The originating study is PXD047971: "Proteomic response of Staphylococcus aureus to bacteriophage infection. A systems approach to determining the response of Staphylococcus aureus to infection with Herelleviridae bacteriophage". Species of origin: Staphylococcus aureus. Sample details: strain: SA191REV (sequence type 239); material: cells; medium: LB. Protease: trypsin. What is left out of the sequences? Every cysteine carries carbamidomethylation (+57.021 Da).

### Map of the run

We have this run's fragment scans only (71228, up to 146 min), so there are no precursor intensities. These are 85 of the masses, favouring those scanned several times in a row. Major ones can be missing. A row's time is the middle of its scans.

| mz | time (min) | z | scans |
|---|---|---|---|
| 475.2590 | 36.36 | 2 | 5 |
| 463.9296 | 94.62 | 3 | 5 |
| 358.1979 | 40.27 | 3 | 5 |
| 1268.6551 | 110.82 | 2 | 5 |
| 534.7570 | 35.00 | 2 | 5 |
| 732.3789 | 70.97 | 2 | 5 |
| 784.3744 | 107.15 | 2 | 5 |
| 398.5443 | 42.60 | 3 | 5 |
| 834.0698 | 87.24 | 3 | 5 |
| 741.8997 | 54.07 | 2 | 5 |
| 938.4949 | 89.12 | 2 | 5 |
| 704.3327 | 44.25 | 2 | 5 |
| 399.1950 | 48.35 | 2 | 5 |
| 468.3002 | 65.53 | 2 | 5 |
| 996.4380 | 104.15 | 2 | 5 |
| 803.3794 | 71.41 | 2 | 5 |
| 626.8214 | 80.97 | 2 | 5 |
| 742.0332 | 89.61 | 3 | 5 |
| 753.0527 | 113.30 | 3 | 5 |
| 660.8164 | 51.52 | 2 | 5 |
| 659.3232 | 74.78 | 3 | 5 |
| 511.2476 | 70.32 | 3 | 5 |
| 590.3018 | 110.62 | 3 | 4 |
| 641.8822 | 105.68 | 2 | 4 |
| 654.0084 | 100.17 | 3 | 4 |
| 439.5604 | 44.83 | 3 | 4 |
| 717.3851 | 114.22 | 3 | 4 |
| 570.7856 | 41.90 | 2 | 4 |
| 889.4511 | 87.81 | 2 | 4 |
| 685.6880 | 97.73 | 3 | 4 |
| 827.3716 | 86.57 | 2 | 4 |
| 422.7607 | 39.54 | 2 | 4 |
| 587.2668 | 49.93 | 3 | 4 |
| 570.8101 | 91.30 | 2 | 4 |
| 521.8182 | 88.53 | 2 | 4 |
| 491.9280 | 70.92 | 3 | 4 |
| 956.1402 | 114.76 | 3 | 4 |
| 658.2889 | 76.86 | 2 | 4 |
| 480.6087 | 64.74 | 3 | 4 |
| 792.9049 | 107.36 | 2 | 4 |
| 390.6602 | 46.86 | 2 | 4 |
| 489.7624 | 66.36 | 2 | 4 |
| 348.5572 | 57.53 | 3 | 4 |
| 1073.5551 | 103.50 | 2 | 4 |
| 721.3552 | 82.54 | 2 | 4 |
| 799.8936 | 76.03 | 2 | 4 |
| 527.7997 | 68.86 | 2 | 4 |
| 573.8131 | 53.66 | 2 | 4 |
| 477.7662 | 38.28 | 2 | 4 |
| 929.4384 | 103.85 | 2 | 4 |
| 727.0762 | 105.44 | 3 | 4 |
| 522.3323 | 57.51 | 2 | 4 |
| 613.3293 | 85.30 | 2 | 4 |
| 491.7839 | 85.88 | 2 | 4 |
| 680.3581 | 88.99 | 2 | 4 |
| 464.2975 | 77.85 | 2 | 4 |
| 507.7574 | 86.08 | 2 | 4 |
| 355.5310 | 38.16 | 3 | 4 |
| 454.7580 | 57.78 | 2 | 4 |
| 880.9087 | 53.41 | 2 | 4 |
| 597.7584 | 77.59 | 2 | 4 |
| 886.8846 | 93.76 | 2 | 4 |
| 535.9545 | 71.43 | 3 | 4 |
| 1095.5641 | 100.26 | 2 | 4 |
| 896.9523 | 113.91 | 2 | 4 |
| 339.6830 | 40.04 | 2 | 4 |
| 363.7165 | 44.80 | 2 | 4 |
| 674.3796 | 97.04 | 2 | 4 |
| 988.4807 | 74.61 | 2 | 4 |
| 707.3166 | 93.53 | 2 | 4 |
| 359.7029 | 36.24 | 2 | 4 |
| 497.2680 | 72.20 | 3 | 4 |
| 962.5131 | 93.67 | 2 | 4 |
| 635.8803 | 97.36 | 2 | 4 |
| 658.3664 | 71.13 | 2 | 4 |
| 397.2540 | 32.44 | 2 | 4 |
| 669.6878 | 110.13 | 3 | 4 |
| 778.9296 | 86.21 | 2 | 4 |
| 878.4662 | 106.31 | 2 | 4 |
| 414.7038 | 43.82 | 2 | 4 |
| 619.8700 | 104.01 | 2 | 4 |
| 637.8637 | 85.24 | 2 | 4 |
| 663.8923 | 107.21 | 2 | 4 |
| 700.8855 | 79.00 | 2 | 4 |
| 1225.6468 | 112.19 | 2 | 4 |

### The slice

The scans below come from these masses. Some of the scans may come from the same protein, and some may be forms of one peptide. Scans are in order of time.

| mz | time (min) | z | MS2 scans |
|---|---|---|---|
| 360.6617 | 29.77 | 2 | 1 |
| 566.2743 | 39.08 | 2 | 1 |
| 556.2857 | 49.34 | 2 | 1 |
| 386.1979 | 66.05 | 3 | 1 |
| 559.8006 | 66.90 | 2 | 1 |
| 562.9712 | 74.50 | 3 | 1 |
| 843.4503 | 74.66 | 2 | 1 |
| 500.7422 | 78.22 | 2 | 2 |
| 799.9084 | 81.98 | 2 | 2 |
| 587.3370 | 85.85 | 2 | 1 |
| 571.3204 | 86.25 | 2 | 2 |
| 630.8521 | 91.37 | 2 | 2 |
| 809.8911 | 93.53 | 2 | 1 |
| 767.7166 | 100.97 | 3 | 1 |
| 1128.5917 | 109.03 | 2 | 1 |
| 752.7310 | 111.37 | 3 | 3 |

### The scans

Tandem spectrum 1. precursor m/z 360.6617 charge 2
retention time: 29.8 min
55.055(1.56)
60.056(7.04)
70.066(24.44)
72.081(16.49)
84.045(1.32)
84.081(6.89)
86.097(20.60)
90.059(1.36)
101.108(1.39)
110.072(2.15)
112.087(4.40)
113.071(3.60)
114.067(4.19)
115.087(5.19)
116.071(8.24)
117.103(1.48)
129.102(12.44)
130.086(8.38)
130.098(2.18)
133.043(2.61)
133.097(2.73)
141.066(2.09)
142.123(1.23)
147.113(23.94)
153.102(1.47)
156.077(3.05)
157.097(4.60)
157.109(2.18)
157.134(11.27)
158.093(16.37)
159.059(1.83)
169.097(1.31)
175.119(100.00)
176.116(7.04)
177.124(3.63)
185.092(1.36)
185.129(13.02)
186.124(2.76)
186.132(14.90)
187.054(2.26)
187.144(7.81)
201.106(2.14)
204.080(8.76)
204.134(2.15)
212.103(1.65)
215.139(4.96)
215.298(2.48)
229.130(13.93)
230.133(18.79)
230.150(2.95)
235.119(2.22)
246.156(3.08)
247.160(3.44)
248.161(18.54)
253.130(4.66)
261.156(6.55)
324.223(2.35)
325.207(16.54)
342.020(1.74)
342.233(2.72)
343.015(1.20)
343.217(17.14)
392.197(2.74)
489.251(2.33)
Plausible peptides:
* CAPMGGK (85%)
Assigned peaks:
  70.07 imm P
  147.11 y1
  129.10 y1-H2O
  204.08 a2
  130.09 y1-NH3
  84.08 imm K-NH3
  261.16 y3
  186.12 y2-H2O
  392.20 y4
  133.04 a1
  489.25 y5
  204.13 y2
  101.11 imm K

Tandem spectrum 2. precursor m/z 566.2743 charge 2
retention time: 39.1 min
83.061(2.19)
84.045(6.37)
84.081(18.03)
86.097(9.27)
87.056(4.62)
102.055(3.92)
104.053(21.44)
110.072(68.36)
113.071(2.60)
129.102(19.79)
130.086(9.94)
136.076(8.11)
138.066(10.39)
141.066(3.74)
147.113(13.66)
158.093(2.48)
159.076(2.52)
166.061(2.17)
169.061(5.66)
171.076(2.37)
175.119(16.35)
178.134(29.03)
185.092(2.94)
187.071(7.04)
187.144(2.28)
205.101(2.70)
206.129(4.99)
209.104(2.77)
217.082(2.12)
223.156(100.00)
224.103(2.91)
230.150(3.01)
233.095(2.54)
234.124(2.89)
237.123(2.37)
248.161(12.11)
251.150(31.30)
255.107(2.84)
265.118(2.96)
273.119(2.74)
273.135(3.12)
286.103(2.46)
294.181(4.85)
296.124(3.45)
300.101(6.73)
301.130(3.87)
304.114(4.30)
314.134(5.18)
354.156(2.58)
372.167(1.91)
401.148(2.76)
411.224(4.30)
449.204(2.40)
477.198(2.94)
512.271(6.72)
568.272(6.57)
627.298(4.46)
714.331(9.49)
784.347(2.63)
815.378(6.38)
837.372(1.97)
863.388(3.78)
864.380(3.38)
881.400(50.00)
Plausible peptides:
* HIPSEYTER (99%)
Assigned peaks:
  223.16 a2
  110.07 imm H
  881.40 y7
  251.15 b2
  175.12 y1
  86.10 imm L/I
  136.08 imm Y
  568.27 y4
  84.05 imm E-H2O
  314.13 PSE internal
  102.06 imm E
  863.39 y7-H2O
  296.12 PSE-H2O internal
  864.38 y7-NH3
  265.12 YT internal
  477.20 PSEY internal
  185.09 PS internal
  784.35 y6
  158.09 y1-NH3
  237.12 YT-CO internal
  217.08 SE internal

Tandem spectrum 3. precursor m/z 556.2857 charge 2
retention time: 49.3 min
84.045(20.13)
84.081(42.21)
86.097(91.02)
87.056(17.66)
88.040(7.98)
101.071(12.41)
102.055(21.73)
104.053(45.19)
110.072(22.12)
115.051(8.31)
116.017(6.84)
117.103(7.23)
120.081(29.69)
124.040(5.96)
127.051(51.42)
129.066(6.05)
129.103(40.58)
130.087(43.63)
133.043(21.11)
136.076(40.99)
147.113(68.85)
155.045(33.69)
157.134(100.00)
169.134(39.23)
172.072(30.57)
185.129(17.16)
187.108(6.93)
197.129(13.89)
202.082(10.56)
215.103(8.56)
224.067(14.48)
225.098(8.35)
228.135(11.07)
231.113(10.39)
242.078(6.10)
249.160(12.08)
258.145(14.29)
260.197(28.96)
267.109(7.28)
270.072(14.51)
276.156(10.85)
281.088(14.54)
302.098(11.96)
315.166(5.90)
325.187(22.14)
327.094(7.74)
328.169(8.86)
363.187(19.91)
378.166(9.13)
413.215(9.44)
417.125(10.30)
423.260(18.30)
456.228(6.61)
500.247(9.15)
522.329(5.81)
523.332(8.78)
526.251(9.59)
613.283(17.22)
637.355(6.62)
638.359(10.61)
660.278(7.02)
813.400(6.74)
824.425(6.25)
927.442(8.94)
Plausible peptides:
* AINSLSYSEK (99%)
Assigned peaks:
  157.13 a2
  86.10 imm L/I
  147.11 y1
  130.09 y1-NH3
  84.08 imm K-NH3
  136.08 imm Y
  129.10 y1-H2O
  102.06 imm E
  84.05 imm E-H2O
  363.19 y3
  87.06 imm N
  613.28 y5
  185.13 b2
  258.15 y2-H2O
  276.16 y2
  526.25 y4
  927.44 y8
  813.40 y7
  315.17 INS internal

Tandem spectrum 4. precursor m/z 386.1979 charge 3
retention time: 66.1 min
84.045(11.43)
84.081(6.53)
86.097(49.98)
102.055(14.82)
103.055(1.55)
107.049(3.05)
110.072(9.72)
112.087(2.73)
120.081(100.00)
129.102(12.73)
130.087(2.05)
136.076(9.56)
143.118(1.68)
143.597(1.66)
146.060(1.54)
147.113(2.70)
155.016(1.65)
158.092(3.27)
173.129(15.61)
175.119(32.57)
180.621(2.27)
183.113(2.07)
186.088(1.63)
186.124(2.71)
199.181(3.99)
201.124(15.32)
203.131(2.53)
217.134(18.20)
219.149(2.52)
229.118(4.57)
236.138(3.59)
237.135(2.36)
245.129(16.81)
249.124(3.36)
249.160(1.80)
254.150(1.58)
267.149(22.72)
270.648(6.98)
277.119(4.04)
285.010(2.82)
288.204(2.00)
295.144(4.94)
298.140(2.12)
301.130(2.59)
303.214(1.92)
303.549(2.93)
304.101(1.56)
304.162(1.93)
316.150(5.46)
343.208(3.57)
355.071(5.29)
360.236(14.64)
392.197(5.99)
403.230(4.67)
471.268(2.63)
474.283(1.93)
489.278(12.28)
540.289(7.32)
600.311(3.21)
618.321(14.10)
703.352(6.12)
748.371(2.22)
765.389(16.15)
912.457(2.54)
Plausible peptides:
* PFFFEEGKR (99%)
Assigned peaks:
  120.08 imm F
  175.12 y1
  267.15 FF-CO internal
  217.13 a2
  245.13 b2
  765.39 y6
  102.06 imm E
  360.24 y3
  618.32 y5
  489.28 y4
  84.05 imm E-H2O
  84.08 imm K-NH3
  392.20 b3
  295.14 FF internal
  277.12 FE internal
  236.14 y4-H2O²⁺
  343.21 y3-NH3
  249.12 FE-CO internal
  158.09 y1-NH3
  600.31 y5-H2O
  112.09 imm R-NH3
  186.12 GK internal
  471.27 y4-H2O
  912.46 y7
  180.62 y3²⁺
  303.21 y2
  143.60 y2-NH3²⁺

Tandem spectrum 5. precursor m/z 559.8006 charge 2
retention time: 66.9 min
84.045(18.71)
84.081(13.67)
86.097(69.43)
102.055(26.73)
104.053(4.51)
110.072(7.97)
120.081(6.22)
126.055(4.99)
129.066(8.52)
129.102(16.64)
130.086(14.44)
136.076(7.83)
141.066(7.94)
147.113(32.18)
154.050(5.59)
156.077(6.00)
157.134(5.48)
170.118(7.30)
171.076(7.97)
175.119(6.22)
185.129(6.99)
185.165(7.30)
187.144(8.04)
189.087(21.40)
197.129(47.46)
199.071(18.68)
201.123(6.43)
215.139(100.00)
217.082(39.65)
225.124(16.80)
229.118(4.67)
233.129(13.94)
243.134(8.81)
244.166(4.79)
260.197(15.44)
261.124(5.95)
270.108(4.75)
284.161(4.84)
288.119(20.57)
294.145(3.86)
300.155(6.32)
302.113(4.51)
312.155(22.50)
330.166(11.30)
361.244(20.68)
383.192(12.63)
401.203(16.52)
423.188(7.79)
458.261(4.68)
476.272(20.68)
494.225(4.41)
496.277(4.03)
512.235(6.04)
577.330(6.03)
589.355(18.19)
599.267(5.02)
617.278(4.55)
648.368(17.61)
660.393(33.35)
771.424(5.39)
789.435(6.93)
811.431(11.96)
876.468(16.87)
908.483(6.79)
Plausible peptides:
* ELSEALDTIK (99%)
Assigned peaks:
  215.14 a2
  86.10 imm L/I
  217.08 SE internal
  660.39 y6
  147.11 y1
  102.06 a1
  312.16 b3-H2O
  189.09 SE-CO internal
  361.24 y3
  476.27 y4
  288.12 SEA internal
  84.05 imm E-H2O
  199.07 SE-H2O internal
  589.36 y5
  876.47 y8
  225.12 b2-H2O
  129.10 y1-H2O
  401.20 LSEA internal
  260.20 y2
  130.09 y1-NH3
  84.08 imm K-NH3
  330.17 b3
  243.13 b2
  185.13 AL internal
  789.44 y7
  201.12 LS internal
  300.16 ALD internal
  512.24 b5-H2O
  157.13 AL-CO internal
  771.42 y7-H2O
  270.11 SEA-H2O internal
  458.26 y4-H2O
  229.12 LD internal

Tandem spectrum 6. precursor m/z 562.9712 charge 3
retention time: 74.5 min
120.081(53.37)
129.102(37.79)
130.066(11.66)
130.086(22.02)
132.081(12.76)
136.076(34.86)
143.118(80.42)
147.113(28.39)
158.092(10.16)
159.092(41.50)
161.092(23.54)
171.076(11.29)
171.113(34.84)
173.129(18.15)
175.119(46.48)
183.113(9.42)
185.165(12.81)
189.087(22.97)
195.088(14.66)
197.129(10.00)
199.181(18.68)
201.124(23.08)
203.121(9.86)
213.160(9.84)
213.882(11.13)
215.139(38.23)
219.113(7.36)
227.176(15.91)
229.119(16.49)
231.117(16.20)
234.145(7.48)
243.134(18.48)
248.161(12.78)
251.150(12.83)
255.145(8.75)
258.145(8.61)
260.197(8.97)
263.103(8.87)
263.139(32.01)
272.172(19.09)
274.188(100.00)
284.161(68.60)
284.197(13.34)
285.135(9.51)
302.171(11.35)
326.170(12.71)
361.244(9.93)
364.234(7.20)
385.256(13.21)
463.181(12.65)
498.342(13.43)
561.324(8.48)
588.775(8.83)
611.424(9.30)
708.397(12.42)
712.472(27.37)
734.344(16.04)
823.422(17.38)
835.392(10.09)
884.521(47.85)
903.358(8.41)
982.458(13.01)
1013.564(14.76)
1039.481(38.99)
Plausible peptides:
* AVLLLHGFTGNSSDVR picked at isotope +1 (99%)
Assigned peaks:
  274.19 y2
  143.12 a2
  120.08 imm F
  175.12 y1
  1039.48 y10
  171.11 b2
  734.34 y7
  284.20 b3
  982.46 y9
  158.09 y1-NH3
  835.39 y8
  588.78 y11²⁺
  364.23 LLH internal

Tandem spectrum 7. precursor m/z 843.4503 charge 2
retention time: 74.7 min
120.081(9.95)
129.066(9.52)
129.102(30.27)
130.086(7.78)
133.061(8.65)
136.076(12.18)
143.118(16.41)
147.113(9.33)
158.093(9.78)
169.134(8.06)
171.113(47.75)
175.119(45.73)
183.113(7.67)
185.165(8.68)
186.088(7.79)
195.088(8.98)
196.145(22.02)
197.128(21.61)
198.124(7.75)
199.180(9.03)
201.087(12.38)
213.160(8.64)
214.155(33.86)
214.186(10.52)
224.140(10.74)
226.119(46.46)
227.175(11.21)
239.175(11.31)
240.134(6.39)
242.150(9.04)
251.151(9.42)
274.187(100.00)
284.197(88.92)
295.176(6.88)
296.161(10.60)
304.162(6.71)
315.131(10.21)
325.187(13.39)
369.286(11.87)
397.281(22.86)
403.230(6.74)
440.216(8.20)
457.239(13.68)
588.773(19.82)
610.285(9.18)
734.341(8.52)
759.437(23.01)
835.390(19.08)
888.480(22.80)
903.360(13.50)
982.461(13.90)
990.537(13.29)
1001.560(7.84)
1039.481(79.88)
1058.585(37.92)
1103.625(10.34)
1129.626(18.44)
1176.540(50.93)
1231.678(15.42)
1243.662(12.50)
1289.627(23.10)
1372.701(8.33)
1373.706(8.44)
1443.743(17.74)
Plausible peptides:
* AVLLLHGFTGNSSDVR (99%)
Assigned peaks:
  274.19 y2
  284.20 b3
  1039.48 y10
  1176.54 y11
  171.11 b2
  175.12 y1
  1289.63 y12
  397.28 b4
  588.77 y11²⁺
  835.39 y8
  143.12 a2
  982.46 y9
  369.29 a4
  227.18 LL internal
  120.08 imm F
  158.09 y1-NH3
  251.15 LH internal
  199.18 LL-CO internal
  195.09 HG internal
  185.17 VL-CO internal
  213.16 VL internal
  734.34 y7

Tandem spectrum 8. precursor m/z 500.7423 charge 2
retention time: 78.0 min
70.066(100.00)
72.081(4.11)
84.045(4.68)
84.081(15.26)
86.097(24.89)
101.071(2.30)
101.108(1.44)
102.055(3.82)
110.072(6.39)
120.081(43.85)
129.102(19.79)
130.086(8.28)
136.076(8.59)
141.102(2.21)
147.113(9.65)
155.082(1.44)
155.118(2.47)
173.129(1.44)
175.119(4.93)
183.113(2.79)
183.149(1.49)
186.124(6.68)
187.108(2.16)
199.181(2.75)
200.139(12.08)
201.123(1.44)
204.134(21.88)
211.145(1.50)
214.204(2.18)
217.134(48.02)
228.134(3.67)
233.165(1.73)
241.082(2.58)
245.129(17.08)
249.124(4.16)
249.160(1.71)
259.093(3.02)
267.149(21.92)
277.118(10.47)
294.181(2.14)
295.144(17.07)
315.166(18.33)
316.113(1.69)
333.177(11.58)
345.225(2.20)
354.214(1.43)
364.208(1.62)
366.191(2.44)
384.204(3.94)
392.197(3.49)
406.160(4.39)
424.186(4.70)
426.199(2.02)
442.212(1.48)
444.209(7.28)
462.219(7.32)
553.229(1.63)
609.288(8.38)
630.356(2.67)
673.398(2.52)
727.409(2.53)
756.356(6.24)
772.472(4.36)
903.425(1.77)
Compared with scan 4, this peptide measures about 156.10 Da lighter. The peaks in common include that scan's b2 and b3. Moved by the same mass: scan 4's y2 to 147.11 (y1 here), y3 to 204.13 (y2 here), y4 to 333.18 (y3 here), y5 to 462.22 (y4 here), y6 to 609.29 (y5 here).
Plausible peptides:
* PFFFEEGK (99%)
Assigned peaks:
  70.07 imm P
  217.13 a2
  120.08 imm F
  267.15 FF-CO internal
  204.13 y2
  129.10 y1-H2O
  315.17 y3-H2O
  245.13 b2
  295.14 FF internal
  84.08 imm K-NH3
  333.18 y3
  277.12 FE internal
  147.11 y1
  609.29 y5
  130.09 y1-NH3
  462.22 y4
  444.21 y4-H2O
  186.12 y2-H2O
  756.36 y6
  424.19 FFE internal
  84.05 imm E-H2O
  406.16 FEE internal
  249.12 FE-CO internal
  102.06 imm E
  392.20 b3
  259.09 EE internal
  241.08 EE-H2O internal
  187.11 y2-NH3
  903.43 y7
  316.11 EEG internal
  553.23 FFEE internal
  442.21 FFF internal
  101.11 imm K

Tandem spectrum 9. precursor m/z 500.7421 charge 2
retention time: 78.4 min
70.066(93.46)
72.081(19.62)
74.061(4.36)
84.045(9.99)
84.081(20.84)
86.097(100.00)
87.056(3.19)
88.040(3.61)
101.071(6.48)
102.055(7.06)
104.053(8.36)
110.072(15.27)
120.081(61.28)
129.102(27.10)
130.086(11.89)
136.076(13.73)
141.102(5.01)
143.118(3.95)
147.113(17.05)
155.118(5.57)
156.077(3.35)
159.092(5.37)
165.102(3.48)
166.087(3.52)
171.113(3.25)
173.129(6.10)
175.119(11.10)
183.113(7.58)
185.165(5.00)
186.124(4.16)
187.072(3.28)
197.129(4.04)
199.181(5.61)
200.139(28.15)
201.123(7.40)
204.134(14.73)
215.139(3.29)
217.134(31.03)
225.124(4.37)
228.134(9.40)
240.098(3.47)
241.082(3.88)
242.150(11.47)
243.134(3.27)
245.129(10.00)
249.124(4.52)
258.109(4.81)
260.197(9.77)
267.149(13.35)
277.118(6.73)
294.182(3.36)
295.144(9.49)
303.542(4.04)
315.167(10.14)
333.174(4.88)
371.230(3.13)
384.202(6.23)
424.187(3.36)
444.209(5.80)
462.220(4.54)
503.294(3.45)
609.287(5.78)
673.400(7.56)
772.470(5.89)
Same precursor as scan 8 and at about the same time. Recurring here: scan 8's b2, y1, y2, y3, y4 and y5.
Plausible peptides:
* PFFFEEGK (95%)
Assigned peaks:
  70.07 imm P
  120.08 imm F
  217.13 a2
  129.10 y1-H2O
  84.08 imm K-NH3
  147.11 y1
  204.13 y2
  130.09 y1-NH3
  315.17 y3-H2O
  245.13 b2
  84.05 imm E-H2O
  102.06 imm E
  444.21 y4-H2O
  609.29 y5
  333.17 y3
  462.22 y4
  186.12 y2-H2O
  424.19 FFE internal

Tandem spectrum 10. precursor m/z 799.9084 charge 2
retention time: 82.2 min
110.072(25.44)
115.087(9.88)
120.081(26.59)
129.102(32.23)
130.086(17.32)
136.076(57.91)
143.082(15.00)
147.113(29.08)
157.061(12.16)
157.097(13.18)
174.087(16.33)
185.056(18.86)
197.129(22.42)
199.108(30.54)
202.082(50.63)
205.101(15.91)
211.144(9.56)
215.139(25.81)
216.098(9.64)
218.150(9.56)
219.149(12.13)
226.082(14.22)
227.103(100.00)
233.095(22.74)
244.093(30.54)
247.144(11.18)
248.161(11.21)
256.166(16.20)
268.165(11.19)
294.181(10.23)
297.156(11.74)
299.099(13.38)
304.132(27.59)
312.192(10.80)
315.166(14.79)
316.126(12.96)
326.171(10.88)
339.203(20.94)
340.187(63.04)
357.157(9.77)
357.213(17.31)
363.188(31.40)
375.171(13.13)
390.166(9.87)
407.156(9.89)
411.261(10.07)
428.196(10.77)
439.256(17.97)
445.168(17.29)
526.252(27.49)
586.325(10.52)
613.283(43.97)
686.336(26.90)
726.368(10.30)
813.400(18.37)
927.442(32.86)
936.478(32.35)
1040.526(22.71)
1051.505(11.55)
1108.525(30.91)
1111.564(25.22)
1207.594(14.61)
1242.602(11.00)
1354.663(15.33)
Compared with scan 3, the neutral mass is about 487.25 Da heavier. The peaks in common include that scan's y1, y3, y4, y5, y7 and y8.
Plausible peptides:
* AAITMAINSLSYSEK (99%)
Assigned peaks:
  136.08 imm Y
  613.28 y5
  927.44 y8
  129.10 y1-H2O
  363.19 y3
  147.11 y1
  304.13 TMA internal
  526.25 y4
  1111.56 y10
  1040.53 y9
  339.20 b4-H2O
  813.40 y7
  130.09 y1-NH3
  357.21 b4
  256.17 b3
  143.08 b2
  315.17 INS internal
  297.16 INS-H2O internal
  1242.60 y11
  726.37 y6
  115.09 a2

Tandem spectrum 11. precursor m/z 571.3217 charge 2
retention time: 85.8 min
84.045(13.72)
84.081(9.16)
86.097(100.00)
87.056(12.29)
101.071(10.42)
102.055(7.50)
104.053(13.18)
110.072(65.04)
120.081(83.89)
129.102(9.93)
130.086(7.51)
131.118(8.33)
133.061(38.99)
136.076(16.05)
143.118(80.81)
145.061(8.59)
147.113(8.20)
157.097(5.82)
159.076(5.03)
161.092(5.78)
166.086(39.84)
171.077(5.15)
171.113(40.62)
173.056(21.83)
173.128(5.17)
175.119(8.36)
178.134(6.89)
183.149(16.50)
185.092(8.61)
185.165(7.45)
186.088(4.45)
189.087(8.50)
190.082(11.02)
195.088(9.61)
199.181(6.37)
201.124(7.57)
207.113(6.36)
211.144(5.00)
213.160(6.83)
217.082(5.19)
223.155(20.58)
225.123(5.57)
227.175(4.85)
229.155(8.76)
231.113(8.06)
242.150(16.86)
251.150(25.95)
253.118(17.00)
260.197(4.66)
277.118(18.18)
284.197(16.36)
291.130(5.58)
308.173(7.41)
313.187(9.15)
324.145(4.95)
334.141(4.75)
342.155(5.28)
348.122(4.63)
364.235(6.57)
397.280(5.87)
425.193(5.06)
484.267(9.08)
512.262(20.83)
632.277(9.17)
Compared with scan 7, this peptide measures about 544.26 Da lighter. Shared peaks include scan 7's b2, b3 and b4. Moved by the same mass: that scan's y7 to 190.08 (y2 here), y8 to 291.13 (y3 here), y11 to 632.28 (y6 here).
Plausible peptides:
* AVLLLHGFTGN (99%)
Assigned peaks:
  86.10 imm L/I
  120.08 imm F
  143.12 a2
  110.07 imm H
  171.11 b2
  133.06 y1
  251.15 LH internal
  173.06 y2-NH3
  223.16 LH-CO internal
  284.20 b3
  87.06 imm N
  190.08 y2
  195.09 HG internal
  632.28 y6
  185.17 VL-CO internal
  308.17 LHG internal
  213.16 VL internal
  364.24 LLH internal
  199.18 LL-CO internal
  397.28 b4
  291.13 y3
  342.16 HGF internal
  159.08 TG internal
  227.18 LL internal

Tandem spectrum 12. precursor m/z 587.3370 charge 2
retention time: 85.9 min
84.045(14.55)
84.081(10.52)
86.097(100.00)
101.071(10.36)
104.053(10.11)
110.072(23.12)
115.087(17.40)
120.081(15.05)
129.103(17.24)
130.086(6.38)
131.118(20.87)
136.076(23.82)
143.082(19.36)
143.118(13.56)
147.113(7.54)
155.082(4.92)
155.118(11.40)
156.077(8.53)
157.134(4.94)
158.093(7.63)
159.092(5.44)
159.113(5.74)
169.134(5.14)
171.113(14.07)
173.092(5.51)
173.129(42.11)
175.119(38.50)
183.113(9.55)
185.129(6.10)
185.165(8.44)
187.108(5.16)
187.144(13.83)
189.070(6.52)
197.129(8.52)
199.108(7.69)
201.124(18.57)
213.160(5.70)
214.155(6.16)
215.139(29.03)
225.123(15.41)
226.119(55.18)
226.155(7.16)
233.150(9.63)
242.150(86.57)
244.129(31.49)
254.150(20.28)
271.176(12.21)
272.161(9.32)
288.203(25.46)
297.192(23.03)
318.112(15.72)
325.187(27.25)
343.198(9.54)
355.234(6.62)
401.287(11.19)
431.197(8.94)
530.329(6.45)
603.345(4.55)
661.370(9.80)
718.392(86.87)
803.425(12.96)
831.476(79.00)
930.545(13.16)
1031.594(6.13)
Plausible peptides:
* AATVIGMEILR (99%)
Assigned peaks:
  86.10 imm L/I
  718.39 y6
  831.48 y7
  226.12 b3-H2O
  173.13 TV-CO internal
  175.12 y1
  244.13 b3
  325.19 b4-H2O
  288.20 y2
  254.15 ATV-H2O internal
  143.08 b2
  201.12 TV internal
  115.09 a2
  318.11 GME internal
  84.05 imm E-H2O
  171.11 IG internal
  143.12 IG-CO internal
  930.55 y8
  271.18 y2-NH3
  401.29 y3
  104.05 imm M
  661.37 y5
  183.11 TV-H2O internal
  343.20 b4
  272.16 ATV internal
  431.20 IGME internal
  185.17 VI-CO internal
  158.09 y1-NH3
  189.07 GM internal
  530.33 y4
  1031.59 y9
  213.16 VI internal
  173.09 AT internal
  155.08 AT-H2O internal

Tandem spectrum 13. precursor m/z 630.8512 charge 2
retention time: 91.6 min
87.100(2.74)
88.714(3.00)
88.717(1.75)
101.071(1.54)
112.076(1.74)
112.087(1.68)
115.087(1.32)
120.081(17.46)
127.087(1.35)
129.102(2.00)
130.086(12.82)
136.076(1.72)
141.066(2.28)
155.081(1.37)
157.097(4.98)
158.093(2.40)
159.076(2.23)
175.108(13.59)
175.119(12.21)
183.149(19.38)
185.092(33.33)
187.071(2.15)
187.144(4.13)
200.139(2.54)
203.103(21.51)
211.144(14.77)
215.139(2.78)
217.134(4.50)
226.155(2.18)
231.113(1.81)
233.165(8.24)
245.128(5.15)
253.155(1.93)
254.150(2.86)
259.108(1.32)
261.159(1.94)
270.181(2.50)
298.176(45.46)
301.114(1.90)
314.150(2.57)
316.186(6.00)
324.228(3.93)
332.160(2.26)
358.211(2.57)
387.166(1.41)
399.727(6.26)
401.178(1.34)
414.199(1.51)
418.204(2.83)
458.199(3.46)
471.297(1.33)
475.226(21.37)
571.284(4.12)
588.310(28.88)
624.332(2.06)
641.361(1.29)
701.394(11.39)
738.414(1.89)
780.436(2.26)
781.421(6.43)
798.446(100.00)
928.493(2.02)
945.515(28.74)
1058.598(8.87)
Plausible peptides:
* TTIFPILGGGER (99%)
Assigned peaks:
  798.45 y8
  298.18 b3-H2O
  185.09 b2-H2O
  588.31 y6
  945.52 y9
  203.10 b2
  475.23 y5
  183.15 PI-CO internal
  120.08 imm F
  211.14 PI internal
  175.11 a2
  175.12 y1
  701.39 y7
  1058.60 y10
  233.17 IF-CO internal
  781.42 y8-NH3
  399.73 y8²⁺
  316.19 b3
  245.13 FP internal
  217.13 FP-CO internal
  187.14 TI-CO internal
  571.28 y6-NH3
  324.23 PIL internal
  458.20 y5-NH3
  418.20 y4
  215.14 TI internal
  358.21 IFP internal
  158.09 y1-NH3
  780.44 y8-H2O
  159.08 GE-CO internal
  187.07 GE internal
  928.49 y9-NH3
  261.16 IF internal
  301.11 GGGE internal
  112.09 imm R-NH3
  401.18 y4-NH3
  471.30 IFPI internal

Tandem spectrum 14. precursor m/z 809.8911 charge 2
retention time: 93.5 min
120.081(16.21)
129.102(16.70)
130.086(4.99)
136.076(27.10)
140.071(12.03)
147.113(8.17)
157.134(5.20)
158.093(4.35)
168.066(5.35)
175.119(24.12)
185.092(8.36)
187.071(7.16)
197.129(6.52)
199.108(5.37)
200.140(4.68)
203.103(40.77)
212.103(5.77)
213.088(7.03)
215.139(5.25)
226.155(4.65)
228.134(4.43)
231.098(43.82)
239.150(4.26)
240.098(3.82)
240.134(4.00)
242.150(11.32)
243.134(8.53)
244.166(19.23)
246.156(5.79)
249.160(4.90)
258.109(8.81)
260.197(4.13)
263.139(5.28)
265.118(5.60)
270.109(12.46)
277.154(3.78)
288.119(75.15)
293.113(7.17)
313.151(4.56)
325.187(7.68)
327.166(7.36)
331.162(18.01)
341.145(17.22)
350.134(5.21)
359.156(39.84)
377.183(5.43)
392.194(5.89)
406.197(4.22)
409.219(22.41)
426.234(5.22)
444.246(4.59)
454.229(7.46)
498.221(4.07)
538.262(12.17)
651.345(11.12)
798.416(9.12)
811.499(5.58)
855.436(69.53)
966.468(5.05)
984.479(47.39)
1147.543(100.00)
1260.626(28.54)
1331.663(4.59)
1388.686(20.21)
Plausible peptides:
* TEGAIYEGFLEYAR (99%)
Assigned peaks:
  1147.54 y9
  288.12 b3
  855.44 y7
  984.48 y8
  231.10 b2
  203.10 a2
  359.16 b4
  1260.63 y10
  136.08 imm Y
  175.12 y1
  409.22 y3
  1388.69 y12
  331.16 a4
  341.15 b4-H2O
  120.08 imm F
  270.11 b3-H2O
  538.26 y4
  242.15 GAI internal
  651.35 y5
  798.42 y6
  258.11 EGA internal
  243.13 LE internal
  454.23 b5-H2O
  293.11 YE internal
  187.07 EG internal
  213.09 b2-H2O
  392.19 y3-NH3
  246.16 y2
  265.12 YE-CO internal
  215.14 LE-CO internal
  350.13 YEG internal
  966.47 y8-H2O
  249.16 IY-CO internal
  1331.66 y11
  158.09 y1-NH3
  406.20 IYE internal
  240.10 EGA-H2O internal
  277.15 IY internal

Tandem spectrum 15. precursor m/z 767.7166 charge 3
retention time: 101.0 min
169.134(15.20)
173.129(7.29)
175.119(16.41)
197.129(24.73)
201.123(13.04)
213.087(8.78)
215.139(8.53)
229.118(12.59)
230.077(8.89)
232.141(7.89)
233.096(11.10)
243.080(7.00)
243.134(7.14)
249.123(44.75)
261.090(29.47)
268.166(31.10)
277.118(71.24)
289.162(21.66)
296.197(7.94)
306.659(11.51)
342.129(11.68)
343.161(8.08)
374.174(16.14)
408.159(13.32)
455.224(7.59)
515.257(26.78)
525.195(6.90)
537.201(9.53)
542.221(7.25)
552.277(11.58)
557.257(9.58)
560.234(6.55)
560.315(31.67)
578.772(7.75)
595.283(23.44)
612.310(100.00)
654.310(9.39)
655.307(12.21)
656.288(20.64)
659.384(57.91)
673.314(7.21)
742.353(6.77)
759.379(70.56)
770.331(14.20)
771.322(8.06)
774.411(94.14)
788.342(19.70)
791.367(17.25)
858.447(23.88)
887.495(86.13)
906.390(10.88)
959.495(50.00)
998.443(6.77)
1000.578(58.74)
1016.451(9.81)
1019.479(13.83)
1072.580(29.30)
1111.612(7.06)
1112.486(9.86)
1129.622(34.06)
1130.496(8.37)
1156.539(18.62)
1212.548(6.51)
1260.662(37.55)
Plausible peptides:
* QTESNIDIDNVLTVFPPENR (99%)
Assigned peaks:
  612.31 y5
  759.38 y6
  959.50 y8
  1072.58 y9
  515.26 y4
  197.13 LT-H2O internal
  858.45 y7
  595.28 y5-NH3
  289.16 y2
  656.29 b6-NH3
  788.34 b7
  175.12 y1
  770.33 b7-H2O
  201.12 TV internal
  229.12 ID internal
  655.31 b6-H2O
  342.13 b3-NH3
  306.66 y5²⁺
  1112.49 b10-H2O
  1016.45 b9
  230.08 DN internal
  213.09 b2-NH3
  215.14 LT internal
  1130.50 b10
  343.16 NID internal
  771.32 b7-NH3
  173.13 TV-CO internal
  542.22 b5-H2O
  673.31 b6
  742.35 y6-NH3
  998.44 b9-H2O
  560.23 b5
  1212.55 b11-NH3

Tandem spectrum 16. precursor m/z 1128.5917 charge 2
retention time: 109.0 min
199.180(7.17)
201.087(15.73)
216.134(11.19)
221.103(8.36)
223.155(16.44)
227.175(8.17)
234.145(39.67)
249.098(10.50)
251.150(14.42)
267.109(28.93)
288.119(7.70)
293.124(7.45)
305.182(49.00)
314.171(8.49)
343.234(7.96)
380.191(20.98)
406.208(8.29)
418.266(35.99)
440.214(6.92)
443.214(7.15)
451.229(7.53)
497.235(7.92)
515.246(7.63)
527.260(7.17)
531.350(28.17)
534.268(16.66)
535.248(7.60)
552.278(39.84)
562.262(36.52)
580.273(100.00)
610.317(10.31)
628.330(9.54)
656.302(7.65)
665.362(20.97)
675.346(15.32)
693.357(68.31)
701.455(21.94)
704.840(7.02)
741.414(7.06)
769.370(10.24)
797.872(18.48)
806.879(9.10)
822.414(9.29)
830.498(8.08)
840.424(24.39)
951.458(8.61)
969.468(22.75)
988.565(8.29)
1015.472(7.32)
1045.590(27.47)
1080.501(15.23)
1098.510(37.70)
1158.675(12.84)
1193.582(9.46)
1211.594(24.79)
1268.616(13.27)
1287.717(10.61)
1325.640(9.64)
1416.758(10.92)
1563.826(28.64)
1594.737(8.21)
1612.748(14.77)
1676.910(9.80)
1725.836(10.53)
Plausible peptides:
* EAIEHIFEELGGTEGLLIASK (99%)
Assigned peaks:
  580.27 b5
  693.36 b6
  305.18 y3
  552.28 a5
  234.15 y2
  1098.51 b9
  562.26 b5-H2O
  418.27 y4
  267.11 EH internal
  1563.83 y15
  531.35 y5
  1045.59 y11
  1211.59 b10
  840.42 b7
  969.47 b8
  701.46 y7
  380.19 IEH internal
  665.36 a6
  797.87 b15-H2O²⁺
  223.16 HI-CO internal
  201.09 b2
  675.35 b6-H2O
  1080.50 b9-H2O
  1612.75 b15
  251.15 HI internal
  1268.62 b11
  1158.68 y12
  216.13 y2-H2O
  1416.76 y14
  1287.72 y13
  1725.84 b16
  249.10 EH-H2O internal
  1676.91 y16
  1325.64 b12
  1193.58 b10-H2O
  822.41 b7-H2O
  806.88 b15²⁺
  951.46 b8-H2O
  314.17 b3
  988.57 y10
  1594.74 b15-H2O
  227.18 LL internal
  830.50 y8
  288.12 GTE internal
  451.23 AIEH internal
  199.18 LL-CO internal
  527.26 EHIF internal
  443.21 b4
  704.84 b13-H2O²⁺

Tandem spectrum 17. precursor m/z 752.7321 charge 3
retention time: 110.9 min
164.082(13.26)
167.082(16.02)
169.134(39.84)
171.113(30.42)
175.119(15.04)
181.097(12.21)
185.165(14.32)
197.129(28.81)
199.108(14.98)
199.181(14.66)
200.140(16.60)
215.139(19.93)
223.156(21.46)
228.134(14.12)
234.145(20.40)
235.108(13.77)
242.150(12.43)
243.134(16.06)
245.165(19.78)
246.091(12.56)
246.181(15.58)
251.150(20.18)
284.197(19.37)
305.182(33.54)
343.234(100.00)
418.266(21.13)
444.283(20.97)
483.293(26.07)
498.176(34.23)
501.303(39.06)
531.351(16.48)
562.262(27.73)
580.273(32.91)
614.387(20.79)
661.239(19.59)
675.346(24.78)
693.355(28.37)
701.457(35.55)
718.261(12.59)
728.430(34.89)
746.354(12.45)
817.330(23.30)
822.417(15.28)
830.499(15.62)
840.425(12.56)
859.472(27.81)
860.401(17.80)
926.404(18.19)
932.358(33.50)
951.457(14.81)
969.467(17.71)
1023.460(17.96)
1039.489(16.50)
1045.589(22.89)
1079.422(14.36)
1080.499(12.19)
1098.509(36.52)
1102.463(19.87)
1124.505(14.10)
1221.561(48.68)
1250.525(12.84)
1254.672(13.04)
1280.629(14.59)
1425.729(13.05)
Same neutral mass as scan 16, at another charge, but 2 min later. The peaks in common include scan 16's b9, y2, y3, y4, y5, y7, y8 and y11.
Plausible peptides:
* EAIEHIFEELGGTEGLLIASK (99%)
Assigned peaks:
  1098.51 b9
  701.46 y7
  305.18 y3
  580.27 b5
  693.36 b6
  562.26 b5-H2O
  675.35 b6-H2O
  1045.59 y11
  418.27 y4
  234.15 y2
  284.20 GLL internal
  969.47 b8
  531.35 y5
  830.50 y8
  822.42 b7-H2O
  951.46 b8-H2O
  228.13 LGG internal
  840.43 b7
  1080.50 b9-H2O

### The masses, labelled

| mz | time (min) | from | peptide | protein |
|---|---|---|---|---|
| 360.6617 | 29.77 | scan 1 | CAPMGGK | Carboxylesterase (A0A641A7X1) |
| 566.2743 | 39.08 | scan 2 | HIPSEYTER | codY |
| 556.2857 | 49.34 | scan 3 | AINSLSYSEK | codY |
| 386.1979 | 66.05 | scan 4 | PFFFEEGKR | Carboxylesterase (A0A641A7X1) |
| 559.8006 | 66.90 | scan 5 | ELSEALDTIK | Carboxylesterase (A0A641A7X1) |
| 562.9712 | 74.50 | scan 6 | AVLLLHGFTGNSSDVR picked at isotope +1 | Carboxylesterase (A0A641A7X1) |
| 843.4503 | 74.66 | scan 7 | AVLLLHGFTGNSSDVR | Carboxylesterase (A0A641A7X1) |
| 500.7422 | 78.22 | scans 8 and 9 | PFFFEEGK | Carboxylesterase (A0A641A7X1) |
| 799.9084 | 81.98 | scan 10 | AAITMAINSLSYSEK | codY |
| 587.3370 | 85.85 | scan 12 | AATVIGMEILR | codY |
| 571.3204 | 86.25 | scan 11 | AVLLLHGFTGN | Carboxylesterase (A0A641A7X1) |
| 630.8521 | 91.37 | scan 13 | TTIFPILGGGER | codY |
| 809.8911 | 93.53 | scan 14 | TEGAIYEGFLEYAR | Carboxylesterase (A0A641A7X1) |
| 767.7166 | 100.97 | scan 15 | QTESNIDIDNVLTVFPPENR | codY |
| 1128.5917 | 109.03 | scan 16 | EAIEHIFEELGGTEGLLIASK | codY |
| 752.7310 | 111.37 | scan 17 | EAIEHIFEELGGTEGLLIASK | codY |

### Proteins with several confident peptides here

- Scans 1, 4, 5, 6, 7, 8, 9, 11 and 14: 7 peptides of Carboxylesterase (D7S40_10720, A0A641A7X1). These scans cover residues 8-32, 115-135 and 163-172 of its 246 residues.
- Scans 2, 3, 10, 12, 13, 15, 16 and 17: 7 peptides of Global transcriptional regulator CodY (codY, P63843). These scans cover residues 70-78, 84-103, 111-122, 146-156 and 170-205 of its 257 residues.